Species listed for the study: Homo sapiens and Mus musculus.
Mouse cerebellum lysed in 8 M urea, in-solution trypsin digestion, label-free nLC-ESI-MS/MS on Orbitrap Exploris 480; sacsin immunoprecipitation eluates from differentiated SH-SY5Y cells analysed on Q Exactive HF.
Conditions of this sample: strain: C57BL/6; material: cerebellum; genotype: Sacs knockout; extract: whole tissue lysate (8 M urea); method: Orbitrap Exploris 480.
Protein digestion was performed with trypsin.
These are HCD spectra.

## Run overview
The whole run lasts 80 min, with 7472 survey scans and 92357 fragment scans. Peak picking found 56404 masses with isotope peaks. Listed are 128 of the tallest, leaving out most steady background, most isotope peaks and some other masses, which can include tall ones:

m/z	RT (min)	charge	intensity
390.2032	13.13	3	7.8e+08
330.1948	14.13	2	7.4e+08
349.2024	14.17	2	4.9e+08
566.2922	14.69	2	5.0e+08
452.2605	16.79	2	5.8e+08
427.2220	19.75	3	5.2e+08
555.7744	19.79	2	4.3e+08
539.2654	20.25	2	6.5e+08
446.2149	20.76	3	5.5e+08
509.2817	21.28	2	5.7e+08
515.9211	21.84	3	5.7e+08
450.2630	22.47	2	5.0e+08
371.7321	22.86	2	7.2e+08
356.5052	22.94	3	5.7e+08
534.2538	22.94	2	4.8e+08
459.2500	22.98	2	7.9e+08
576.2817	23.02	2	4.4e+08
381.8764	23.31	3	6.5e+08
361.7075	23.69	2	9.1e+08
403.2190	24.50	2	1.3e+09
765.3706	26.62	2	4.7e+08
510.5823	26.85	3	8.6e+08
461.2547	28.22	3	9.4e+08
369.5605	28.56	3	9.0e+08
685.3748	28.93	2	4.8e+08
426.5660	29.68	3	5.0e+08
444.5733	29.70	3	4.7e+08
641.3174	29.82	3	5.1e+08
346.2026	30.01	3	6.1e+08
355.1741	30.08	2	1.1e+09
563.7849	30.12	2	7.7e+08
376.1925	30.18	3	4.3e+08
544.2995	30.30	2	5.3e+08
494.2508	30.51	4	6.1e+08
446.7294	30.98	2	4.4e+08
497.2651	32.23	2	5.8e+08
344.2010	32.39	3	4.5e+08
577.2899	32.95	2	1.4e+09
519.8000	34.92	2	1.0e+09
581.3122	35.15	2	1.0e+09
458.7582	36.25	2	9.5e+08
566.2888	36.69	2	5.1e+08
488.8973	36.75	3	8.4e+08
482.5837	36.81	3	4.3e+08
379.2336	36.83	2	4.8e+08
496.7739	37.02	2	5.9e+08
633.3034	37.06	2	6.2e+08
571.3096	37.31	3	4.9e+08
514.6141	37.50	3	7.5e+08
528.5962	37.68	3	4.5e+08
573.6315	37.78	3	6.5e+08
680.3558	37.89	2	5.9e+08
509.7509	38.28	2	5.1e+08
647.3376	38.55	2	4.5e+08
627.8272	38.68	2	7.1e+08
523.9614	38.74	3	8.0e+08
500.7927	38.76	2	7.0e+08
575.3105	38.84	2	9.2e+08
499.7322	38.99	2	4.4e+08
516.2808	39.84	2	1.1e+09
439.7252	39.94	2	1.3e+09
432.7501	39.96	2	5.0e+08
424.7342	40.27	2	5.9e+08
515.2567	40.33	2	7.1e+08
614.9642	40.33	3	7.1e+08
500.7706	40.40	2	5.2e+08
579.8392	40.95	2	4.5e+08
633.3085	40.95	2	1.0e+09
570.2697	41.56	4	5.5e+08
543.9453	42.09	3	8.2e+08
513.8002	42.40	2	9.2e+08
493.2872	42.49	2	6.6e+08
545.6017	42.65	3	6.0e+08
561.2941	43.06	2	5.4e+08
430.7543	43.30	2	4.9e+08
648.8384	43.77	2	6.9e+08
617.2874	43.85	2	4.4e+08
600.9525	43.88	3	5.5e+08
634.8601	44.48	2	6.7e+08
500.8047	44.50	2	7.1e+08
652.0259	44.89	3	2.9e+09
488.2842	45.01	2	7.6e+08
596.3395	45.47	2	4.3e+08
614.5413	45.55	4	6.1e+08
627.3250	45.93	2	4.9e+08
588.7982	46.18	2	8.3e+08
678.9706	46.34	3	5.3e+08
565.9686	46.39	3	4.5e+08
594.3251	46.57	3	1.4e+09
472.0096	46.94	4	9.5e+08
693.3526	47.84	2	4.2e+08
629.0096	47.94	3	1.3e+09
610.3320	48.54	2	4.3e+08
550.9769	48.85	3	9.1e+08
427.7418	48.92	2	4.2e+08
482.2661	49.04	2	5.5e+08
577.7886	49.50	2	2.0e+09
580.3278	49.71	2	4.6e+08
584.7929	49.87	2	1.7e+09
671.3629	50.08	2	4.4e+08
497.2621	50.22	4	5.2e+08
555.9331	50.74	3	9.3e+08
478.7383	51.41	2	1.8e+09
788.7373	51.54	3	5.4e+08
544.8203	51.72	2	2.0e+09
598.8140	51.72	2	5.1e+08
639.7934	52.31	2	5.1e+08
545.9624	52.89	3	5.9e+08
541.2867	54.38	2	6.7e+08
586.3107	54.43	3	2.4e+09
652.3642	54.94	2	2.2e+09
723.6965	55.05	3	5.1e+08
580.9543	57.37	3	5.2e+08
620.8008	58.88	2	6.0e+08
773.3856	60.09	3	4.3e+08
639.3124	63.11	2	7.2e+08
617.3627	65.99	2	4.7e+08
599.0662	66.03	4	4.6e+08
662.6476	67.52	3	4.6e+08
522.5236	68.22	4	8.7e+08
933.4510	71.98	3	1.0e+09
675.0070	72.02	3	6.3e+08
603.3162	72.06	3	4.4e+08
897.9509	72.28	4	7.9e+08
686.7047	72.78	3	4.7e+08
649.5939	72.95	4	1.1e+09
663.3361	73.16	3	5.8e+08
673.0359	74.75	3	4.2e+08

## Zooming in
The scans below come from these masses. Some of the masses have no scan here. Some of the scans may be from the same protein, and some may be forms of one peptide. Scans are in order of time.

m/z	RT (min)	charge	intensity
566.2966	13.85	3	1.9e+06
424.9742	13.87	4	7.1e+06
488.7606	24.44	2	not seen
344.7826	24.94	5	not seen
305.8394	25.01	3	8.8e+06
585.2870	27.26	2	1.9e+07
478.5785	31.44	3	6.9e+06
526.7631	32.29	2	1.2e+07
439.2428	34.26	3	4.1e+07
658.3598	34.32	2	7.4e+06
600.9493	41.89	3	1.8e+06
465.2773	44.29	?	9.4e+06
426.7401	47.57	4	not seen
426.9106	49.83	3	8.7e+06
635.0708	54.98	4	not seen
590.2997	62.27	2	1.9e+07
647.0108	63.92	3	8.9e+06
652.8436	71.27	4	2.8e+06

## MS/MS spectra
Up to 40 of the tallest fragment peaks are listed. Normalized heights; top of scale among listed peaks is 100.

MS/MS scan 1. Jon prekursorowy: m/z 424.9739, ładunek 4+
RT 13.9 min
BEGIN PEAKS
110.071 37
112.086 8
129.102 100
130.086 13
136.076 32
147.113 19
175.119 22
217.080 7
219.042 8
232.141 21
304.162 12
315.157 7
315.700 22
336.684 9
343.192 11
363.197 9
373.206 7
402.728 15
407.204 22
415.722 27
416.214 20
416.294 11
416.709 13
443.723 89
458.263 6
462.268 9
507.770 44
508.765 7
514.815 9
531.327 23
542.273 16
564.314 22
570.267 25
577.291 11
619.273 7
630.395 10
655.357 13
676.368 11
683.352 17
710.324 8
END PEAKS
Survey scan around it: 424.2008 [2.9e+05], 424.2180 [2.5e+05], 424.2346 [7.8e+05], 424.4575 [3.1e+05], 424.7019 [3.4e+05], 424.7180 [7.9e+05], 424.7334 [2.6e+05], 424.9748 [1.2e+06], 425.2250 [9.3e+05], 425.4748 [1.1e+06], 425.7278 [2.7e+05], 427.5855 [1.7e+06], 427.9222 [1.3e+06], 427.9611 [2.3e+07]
Interpretation: RYSYLKPRAEEER, probability 99%
Protein: ATP synthase F(0) complex subunit e, mitochondrial (Atp5me, Q06185)
Explained peaks: 175.119 y1 +R; 304.162 y2 +E; 443.723 y7++; 507.770 y8++ +K; 564.314 y9++ +L; 407.204 b3 +RYS; 570.267 b4 +Y; 683.352 b5 +L; 542.273 a4; 655.357 a5; 112.086 Imm-R-NH3; 136.076 Imm-Y

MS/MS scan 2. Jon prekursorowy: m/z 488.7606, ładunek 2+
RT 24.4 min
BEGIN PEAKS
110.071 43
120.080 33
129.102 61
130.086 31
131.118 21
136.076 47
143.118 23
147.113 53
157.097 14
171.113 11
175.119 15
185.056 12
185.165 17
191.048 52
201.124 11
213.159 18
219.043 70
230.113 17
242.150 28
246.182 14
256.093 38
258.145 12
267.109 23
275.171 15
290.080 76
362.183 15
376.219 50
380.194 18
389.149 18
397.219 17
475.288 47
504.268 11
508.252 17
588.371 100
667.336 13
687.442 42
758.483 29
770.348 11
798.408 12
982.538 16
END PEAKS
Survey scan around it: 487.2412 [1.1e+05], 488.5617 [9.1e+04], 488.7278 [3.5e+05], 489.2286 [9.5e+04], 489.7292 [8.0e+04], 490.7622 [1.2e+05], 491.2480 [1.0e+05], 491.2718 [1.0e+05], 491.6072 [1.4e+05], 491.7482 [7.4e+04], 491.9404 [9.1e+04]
Interpretation: DCAVIVTQK, probability 99%
Protein: Proteasome subunit alpha type-6 (Psma6, Q9QUM9)
Explained peaks: 147.113 y1 +K; 275.171 y2 +Q; 376.219 y3 +T; 475.288 y4 +V; 588.371 y5 +I; 687.442 y6 +V; 758.483 y7 +A; 219.043 b2 +DC; 290.080 b3 +A; 389.149 b4 +V; 129.102 y1-H2O; 130.086 y1-NH3; 258.145 y2-NH3; 191.048 a2; 143.118 AV-CO internal; 171.113 AV internal; 185.165 VI-CO internal; 201.124 VT internal; 213.159 VI internal; 230.113 TQ internal

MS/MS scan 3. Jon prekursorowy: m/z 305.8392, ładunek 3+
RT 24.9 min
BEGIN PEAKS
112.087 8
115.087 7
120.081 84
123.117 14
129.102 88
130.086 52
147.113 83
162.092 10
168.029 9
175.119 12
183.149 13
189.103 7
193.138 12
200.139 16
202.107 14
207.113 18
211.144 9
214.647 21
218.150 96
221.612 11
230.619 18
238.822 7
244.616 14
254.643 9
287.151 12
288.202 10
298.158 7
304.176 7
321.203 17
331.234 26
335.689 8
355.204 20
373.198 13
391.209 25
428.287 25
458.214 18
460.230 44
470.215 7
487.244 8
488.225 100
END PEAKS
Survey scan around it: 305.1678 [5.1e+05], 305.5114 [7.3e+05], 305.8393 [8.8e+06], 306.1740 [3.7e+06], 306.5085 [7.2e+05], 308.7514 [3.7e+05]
Interpretation: (pyro)-EGYRPIAK, probability 70%; anything else, probability 30%
Protein: Isoform 3 of Dynein axonemal heavy chain 12 (DNAH12, Q6ZR08-3, Homo sapiens), if the peptide is right
Explained peaks: 147.113 y1 +K; 218.150 y2 +A; 331.234 y3 +I; 428.287 y4 +P; 214.647 y4++; 488.225 b4; 244.616 b4++; 129.102 y1-H2O; 130.086 y1-NH3; 200.139 y2-H2O; 470.215 b4-H2O; 460.230 a4; 183.149 PI-CO internal; 211.144 PI internal; 112.087 Imm-R-NH3

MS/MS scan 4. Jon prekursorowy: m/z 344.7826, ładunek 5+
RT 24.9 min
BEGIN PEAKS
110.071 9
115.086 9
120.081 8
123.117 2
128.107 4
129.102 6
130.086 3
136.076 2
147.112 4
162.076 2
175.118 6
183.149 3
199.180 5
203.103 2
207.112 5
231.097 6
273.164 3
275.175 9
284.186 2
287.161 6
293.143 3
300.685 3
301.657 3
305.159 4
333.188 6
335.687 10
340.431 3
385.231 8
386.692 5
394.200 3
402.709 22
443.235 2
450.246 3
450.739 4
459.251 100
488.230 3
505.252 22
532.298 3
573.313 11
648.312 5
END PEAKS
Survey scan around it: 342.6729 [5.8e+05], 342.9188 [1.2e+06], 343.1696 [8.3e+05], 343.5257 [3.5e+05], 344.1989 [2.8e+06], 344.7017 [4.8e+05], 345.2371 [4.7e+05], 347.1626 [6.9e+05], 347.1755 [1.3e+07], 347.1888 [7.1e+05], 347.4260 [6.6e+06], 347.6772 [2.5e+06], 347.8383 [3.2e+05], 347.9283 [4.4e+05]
Interpretation: THRYVIDLMHHAAR, probability 60%; anything else, probability 40%
Protein: Membrane-associated guanylate kinase, WW and PDZ domain-containing protein 2 (Magi2, Q9WVQ1), if the peptide is right
Explained peaks: 175.118 y1 +R; 443.235 b7++; 110.071 Imm-H; 136.076 Imm-Y

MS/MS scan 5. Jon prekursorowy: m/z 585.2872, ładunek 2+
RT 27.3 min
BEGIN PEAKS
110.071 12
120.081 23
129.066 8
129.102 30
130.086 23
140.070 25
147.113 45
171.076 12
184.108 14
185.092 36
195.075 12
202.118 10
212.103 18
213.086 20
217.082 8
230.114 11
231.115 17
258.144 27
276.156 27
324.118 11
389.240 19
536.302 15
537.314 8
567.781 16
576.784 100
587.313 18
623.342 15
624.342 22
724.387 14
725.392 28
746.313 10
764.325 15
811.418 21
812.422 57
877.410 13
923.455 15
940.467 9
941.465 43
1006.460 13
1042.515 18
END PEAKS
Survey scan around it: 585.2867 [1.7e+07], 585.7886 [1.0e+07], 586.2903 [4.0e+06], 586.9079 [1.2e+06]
Interpretation: QTESTSFLEK, probability 99%
Protein: Proteasome subunit alpha type-6 (Psma6, Q9QUM9)
Explained peaks: 147.113 y1 +K; 276.156 y2 +E; 389.240 y3 +L; 536.302 y4 +F; 623.342 y5 +S; 724.387 y6 +T; 811.418 y7 +S; 940.467 y8 +E; 230.114 b2 +QT; 129.102 y1-H2O; 130.086 y1-NH3; 258.144 y2-H2O; 212.103 b2-H2O; 213.086 b2-NH3; 202.118 a2; 217.082 ES internal; 120.081 Imm-F

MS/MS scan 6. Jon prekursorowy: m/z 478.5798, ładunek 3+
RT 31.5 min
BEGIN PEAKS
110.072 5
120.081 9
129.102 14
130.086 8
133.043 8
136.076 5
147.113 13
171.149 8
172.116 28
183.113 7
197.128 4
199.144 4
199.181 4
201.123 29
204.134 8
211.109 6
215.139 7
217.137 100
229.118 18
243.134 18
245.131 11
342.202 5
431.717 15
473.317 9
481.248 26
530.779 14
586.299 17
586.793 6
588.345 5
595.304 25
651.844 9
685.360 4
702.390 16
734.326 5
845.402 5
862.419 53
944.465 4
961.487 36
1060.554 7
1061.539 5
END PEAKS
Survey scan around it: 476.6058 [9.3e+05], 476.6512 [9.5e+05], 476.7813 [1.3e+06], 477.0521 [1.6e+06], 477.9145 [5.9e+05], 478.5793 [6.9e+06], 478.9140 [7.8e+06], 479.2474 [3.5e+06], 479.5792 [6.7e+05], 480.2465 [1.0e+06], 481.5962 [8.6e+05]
Interpretation: MIEVVC(cam)NDRLGK, probability 99%
Protein: Ubiquitin-like protein 5 (Ubl5, Q9EPV8)
Explained peaks: 147.113 y1 +K; 204.134 y2 +G; 473.317 y4 +RL; 588.345 y5 +D; 702.390 y6 +N; 862.419 y7 +C(cam); 431.717 y7++; 961.487 y8 +V; 481.248 y8++; 1060.554 y9 +V; 530.779 y9++; 595.304 y10++ +E; 651.844 y11++ +I; 245.131 b2 +MI; 129.102 y1-H2O; 130.086 y1-NH3; 685.360 y6-NH3; 845.402 y7-NH3; 944.465 y8-NH3; 586.299 y10-H2O++; 586.793 y10-NH3++; 217.137 a2; 171.149 VV-CO internal; 199.144 VV internal; 201.123 EV-CO internal; 211.109 EV-H2O internal; 215.139 IE-CO internal; 229.118 EV internal; 243.134 IE internal; 342.202 IEV internal; 133.043 Imm-C(cam)

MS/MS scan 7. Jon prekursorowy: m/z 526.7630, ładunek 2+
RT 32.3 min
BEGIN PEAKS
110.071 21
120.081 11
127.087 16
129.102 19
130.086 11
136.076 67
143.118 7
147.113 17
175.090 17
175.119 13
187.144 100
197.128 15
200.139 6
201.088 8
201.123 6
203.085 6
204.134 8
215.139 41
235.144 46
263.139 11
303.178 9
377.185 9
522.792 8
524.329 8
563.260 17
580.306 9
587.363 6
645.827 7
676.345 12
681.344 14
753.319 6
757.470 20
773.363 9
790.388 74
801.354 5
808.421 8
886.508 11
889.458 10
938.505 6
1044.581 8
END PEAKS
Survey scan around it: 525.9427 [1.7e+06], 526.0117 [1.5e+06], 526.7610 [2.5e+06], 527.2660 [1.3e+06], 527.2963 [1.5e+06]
Interpretation: YVNLMEQR, probability 99%
Protein: 1-phosphatidylinositol 4,5-bisphosphate phosphodiesterase beta-1 (Plcb1, Q9Z1B3)
Explained peaks: 175.119 y1 +R; 303.178 y2 +Q; 563.260 y4 +ME; 676.345 y5 +L; 790.388 y6 +N; 889.458 y7 +V; 263.139 b2 +YV; 377.185 b3 +N; 773.363 y6-NH3; 235.144 a2; 136.076 Imm-Y
Likely co-fragmented peptide: TIAMDGTEGLVRGQK (3+, m/z 525.94): 147.113 y1; 215.139 b2; 587.363 y5; 757.470 y7; 886.508 y8; 1044.581 y10

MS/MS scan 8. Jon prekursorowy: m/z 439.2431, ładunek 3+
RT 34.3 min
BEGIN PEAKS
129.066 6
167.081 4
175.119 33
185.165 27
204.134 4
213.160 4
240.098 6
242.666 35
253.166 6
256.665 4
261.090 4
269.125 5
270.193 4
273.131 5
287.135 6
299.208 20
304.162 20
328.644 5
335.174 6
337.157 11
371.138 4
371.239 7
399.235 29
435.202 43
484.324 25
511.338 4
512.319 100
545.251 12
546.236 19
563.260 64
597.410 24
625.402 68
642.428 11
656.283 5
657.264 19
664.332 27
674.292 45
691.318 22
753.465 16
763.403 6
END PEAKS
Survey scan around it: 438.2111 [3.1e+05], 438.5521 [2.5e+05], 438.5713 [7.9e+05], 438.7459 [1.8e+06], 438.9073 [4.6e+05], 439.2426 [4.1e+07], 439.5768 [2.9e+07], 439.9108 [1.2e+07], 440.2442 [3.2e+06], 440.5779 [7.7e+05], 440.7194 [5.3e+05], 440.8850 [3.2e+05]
Interpretation: IRELLQQMER, probability 99%
Protein: Glutathione S-transferase LANCL1 (Lancl1, O89112)
Explained peaks: 175.119 y1 +R; 304.162 y2 +E; 435.202 y3 +M; 563.260 y4 +Q; 691.318 y5 +Q; 270.193 b2 +IR; 399.235 b3 +E; 512.319 b4 +L; 256.665 b4++; 625.402 b5 +L; 753.465 b6 +Q; 287.135 y2-NH3; 545.251 y4-H2O; 546.236 y4-NH3; 273.131 y4-H2O++; 674.292 y5-NH3; 337.157 y5-H2O++; 253.166 b2-NH3; 371.239 a3; 484.324 a4; 597.410 a5; 261.090 ME internal

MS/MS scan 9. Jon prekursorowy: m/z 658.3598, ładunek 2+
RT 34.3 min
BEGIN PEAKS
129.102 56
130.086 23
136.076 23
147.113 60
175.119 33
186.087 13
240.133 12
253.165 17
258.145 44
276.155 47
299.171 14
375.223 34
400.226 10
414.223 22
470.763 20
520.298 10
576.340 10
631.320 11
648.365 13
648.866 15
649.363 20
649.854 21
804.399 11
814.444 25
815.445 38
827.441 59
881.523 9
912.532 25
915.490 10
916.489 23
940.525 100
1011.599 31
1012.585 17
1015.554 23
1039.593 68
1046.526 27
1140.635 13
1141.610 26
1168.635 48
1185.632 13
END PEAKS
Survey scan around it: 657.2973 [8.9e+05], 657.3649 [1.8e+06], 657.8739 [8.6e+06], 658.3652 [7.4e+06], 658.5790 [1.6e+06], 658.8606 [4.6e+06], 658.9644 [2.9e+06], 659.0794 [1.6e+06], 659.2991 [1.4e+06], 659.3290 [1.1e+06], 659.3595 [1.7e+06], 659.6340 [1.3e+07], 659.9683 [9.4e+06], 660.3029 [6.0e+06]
Interpretation: IRELLQQMER, probability 90%
Protein: Glutathione S-transferase LANCL1 (Lancl1, O89112)
Explained peaks: 175.119 y1 +R; 804.399 y6; 1046.526 y8 +EL; 881.523 b7; 1141.610 b9 +ME; 253.165 b2-NH3; 649.363 precursor-H2O++; 649.854 precursor-NH3++

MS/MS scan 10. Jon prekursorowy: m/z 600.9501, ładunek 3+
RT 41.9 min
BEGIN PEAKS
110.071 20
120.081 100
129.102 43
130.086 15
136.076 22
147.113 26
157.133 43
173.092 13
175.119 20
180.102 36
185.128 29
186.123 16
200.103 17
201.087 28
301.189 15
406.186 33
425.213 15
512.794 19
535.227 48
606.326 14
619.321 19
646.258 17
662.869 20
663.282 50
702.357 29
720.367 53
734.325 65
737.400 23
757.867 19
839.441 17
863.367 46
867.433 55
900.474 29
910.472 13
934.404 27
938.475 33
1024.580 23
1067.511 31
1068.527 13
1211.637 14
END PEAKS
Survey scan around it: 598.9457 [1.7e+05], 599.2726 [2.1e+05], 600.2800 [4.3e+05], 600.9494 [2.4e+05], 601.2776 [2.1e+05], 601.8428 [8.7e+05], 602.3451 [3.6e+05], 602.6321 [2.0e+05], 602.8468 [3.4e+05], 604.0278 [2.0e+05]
Interpretation: DRYALTFAEAQEAC(cam)R, probability 99%
Protein: Neurocan core protein (Ncan, P55066)
Explained peaks: 175.119 y1 +R; 406.186 y3 +AC(cam); 535.227 y4 +E; 663.282 y5 +Q; 734.325 y6 +A; 863.367 y7 +E; 934.404 y8 +A; 619.321 b5; 720.367 b6 +T; 867.433 b7 +F; 938.475 b8 +A; 1067.511 b9 +E; 646.258 y5-NH3; 702.357 b6-H2O; 425.213 b7-H2O++; 839.441 a7; 910.472 a8; 157.133 AL-CO internal; 173.092 AE-CO internal; 185.128 AL internal; 200.103 AQ internal; 201.087 AE internal; 120.081 Imm-F; 136.076 Imm-Y

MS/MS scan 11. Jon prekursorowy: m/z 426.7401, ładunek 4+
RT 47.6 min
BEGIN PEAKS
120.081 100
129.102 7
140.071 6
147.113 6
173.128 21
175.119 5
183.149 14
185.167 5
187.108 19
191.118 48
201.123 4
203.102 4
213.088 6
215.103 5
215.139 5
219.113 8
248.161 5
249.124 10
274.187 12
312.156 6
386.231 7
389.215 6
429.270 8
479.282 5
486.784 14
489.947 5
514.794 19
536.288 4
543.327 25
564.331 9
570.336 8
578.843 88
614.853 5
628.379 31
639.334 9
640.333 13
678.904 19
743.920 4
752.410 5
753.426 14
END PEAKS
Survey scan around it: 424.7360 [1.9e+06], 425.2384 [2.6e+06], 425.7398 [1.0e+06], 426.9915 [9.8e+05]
Interpretation: AFETVAIDRLDRIGK, probability 65%; AFETVALDRLDRIGK, probability 30%
The I/L forms fit the peaks equally well.
Protein: Potassium/sodium hyperpolarization-activated cyclic nucleotide-gated channel 1 (Hcn1, O88704) (or a close relative)
Explained peaks (top candidate): 147.113 y1 +K; 429.270 y7++; 486.784 y8++ +D; 543.327 y9++ +I; 578.843 y10++ +A; 386.231 y10+++; 628.379 y11++ +V; 678.904 y12++ +T; 219.113 b2 +AF; 129.102 y1-H2O; 187.108 y2-NH3; 570.336 y5-H2O; 191.118 a2; 173.128 TV-CO internal; 201.123 TV internal; 120.081 Imm-F

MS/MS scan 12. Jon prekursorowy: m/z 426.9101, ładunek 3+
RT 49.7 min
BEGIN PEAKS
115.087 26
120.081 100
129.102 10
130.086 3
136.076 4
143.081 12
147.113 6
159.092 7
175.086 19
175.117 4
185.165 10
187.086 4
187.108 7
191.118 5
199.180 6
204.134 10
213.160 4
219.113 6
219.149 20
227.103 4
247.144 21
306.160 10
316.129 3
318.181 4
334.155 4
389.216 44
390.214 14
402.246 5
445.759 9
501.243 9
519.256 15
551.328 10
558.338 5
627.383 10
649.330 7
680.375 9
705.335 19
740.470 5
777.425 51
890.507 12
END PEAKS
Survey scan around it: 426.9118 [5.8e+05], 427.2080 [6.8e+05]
Interpretation: AAFVLPEFTRK, probability 99%
Protein: Spermidine synthase (Srm, Q64674)
Explained peaks: 147.113 y1 +K; 551.328 y4 +FTR; 680.375 y5 +E; 777.425 y6 +P; 890.507 y7 +L; 445.759 y7++; 143.081 b2 +AA; 389.216 b4 +FV; 129.102 y1-H2O; 130.086 y1-NH3; 115.087 a2; 185.165 VL-CO internal; 191.118 AF-CO internal; 213.160 VL internal; 219.113 AF internal; 219.149 FV-CO internal; 227.103 PE internal; 247.144 FV internal; 318.181 AFV internal; 120.081 Imm-F

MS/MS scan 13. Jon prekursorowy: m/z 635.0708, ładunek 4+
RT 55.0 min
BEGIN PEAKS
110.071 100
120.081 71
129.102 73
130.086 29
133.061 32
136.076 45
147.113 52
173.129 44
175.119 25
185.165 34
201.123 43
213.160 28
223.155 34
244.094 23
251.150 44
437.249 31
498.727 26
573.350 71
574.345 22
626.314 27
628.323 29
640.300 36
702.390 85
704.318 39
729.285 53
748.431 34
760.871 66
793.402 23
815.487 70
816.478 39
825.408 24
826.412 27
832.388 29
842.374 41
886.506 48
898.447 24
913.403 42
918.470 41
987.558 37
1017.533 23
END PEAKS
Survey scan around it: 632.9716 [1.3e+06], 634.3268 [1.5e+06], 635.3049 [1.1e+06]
Interpretation: ILRYENEVLQLEEDERFEGR, probability 90%
Protein: Sodium channel regulatory subunit beta-1 (Scn1b, P97952)
Explained peaks: 175.119 y1 +R; 793.402 y6; 640.300 y10++; 760.871 y12++ +LQ; 918.470 b7; 1017.533 b8 +V; 120.081 Imm-F; 136.076 Imm-Y

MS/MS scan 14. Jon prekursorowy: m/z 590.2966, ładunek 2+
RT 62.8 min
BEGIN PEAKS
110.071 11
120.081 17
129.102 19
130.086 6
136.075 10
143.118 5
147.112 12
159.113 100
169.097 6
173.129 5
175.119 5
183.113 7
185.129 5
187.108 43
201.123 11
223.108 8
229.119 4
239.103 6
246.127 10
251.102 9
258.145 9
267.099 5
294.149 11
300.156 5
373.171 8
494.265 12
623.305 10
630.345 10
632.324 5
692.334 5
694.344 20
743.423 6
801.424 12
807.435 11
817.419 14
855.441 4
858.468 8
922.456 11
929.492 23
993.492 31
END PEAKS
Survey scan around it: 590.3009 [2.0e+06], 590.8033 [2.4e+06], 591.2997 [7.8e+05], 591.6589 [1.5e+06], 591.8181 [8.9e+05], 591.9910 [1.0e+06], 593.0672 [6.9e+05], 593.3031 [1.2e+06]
Interpretation: SVADLAESIM(ox)K, probability 99%
Protein: L-lactate dehydrogenase A chain (Ldha, P06151)
Explained peaks: 147.112 y1 +K; 294.149 y2 +M(ox); 494.265 y4 +SI; 623.305 y5 +E; 694.344 y6 +A; 807.435 y7 +L; 922.456 y8 +D; 993.492 y9 +A; 187.108 b2 +SV; 258.145 b3 +A; 373.171 b4 +D; 129.102 y1-H2O; 130.086 y1-NH3; 630.345 y6-CH4SO; 929.492 y9-CH4SO; 169.097 b2-H2O; 159.113 a2; 173.129 SI-CO internal; 183.113 SI-H2O internal; 185.129 LA internal; 201.123 SI internal; 229.119 DL internal; 300.156 ADL internal

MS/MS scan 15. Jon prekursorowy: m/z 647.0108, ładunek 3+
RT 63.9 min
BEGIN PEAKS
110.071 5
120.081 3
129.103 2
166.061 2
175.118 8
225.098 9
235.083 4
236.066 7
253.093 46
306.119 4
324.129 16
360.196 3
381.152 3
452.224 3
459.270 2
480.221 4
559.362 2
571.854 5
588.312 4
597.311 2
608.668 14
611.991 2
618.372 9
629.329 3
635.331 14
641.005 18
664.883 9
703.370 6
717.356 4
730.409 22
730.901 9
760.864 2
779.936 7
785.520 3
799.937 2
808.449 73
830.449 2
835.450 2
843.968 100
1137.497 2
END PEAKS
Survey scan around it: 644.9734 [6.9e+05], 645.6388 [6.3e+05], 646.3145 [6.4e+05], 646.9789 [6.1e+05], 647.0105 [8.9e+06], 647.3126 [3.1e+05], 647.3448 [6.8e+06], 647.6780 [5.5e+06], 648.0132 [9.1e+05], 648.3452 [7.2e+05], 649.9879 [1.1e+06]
Interpretation: DHAGVMGESNRLLSALIR, probability 99%
Protein: Rap1 GTPase-GDP dissociation stimulator 1 (Rap1gds1, E9Q912)
Explained peaks: 175.118 y1 +R; 559.362 y5; 785.520 y7 +LL; 571.854 y10++ +SNR; 664.883 y12++ +GE; 730.409 y13++ +M; 779.936 y14++ +V; 808.449 y15++ +G; 843.968 y16++ +A; 608.668 y17+++ +H; 253.093 b2 +DH; 324.129 b3 +A; 381.152 b4 +G; 480.221 b5 +V; 799.937 y15-NH3++; 835.450 y16-NH3++; 235.083 b2-H2O; 306.119 b3-H2O; 760.864 b15-H2O++; 225.098 a2; 452.224 a5; 641.005 precursor-H2O+++; 110.071 Imm-H

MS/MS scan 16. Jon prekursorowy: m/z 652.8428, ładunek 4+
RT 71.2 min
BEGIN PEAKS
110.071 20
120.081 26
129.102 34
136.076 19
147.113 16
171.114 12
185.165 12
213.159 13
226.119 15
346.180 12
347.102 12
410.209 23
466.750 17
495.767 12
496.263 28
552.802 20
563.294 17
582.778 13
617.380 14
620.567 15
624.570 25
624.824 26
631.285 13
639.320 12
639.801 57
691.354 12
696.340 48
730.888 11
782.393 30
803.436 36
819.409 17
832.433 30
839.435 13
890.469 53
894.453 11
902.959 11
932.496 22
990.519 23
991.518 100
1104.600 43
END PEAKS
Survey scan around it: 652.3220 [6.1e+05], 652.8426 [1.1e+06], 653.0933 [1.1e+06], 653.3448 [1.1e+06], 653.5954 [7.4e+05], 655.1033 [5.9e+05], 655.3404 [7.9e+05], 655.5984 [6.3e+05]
Interpretation: IPQSHIQQICENILTSGENLSRK, probability 98%
Protein: Glutathione S-transferase LANCL1 (Lancl1, O89112)
Explained peaks: 147.113 y1 +K; 803.436 y7; 890.469 y8 +S; 991.518 y9 +T; 496.263 y9++; 1104.600 y10 +L; 552.802 y10++; 730.888 y13++ +ENI; 782.393 y14++ +C; 902.959 y16++ +QI; 832.433 y22+++; 624.570 y22++++; 563.294 b5; 932.496 b8 +IQQ; 466.750 b8++; 639.320 b11++ +ICE; 696.340 b12++ +N; 129.102 y1-H2O; 894.453 b16-H2O++; 226.119 PQ internal; 347.102 CEN internal; 691.354 PQSHIQ internal; 110.071 Imm-H; 624.824 y22++++ 13C

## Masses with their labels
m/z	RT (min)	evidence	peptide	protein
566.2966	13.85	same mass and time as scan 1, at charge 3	RYSYLKPRAEEER	Atp5me
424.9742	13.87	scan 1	RYSYLKPRAEEER	Atp5me
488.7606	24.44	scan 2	DCAVIVTQK	Psma6
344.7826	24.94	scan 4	THRYVIDLMHHAAR (uncertain)	Magi2, if the peptide is right
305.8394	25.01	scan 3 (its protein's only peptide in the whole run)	(pyro)-EGYRPIAK (uncertain)	DNAH12, if the peptide is right (rests on one peptide)
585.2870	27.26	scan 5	QTESTSFLEK	Psma6
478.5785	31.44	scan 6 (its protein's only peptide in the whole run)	MIEVVC(cam)NDRLGK	Ubl5 (rests on one peptide)
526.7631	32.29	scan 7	YVNLMEQR	Plcb1
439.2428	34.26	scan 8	IRELLQQMER	Lancl1
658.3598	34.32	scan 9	IRELLQQMER	Lancl1
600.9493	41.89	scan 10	DRYALTFAEAQEAC(cam)R	Ncan
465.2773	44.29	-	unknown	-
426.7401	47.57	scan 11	AFETVAIDRLDRIGK (I or L uncertain)	Hcn1 (or a close relative)
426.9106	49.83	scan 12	AAFVLPEFTRK	Srm
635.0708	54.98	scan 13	ILRYENEVLQLEEDERFEGR	Scn1b
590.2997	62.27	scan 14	SVADLAESIM(ox)K	Ldha
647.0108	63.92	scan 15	DHAGVMGESNRLLSALIR	Rap1gds1
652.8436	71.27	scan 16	IPQSHIQQICENILTSGENLSRK	Lancl1

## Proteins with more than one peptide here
- Scans 2 and 5: 2 peptides of Proteasome subunit alpha type-6 (Psma6, Q9QUM9). These scans cover residues 46-54 and 172-181 of its 246 residues.
- Scans 8, 9 and 16: 2 peptides of Glutathione S-transferase LANCL1 (Lancl1, O89112). These scans cover residues 40-49 and 174-196 of its 399 residues.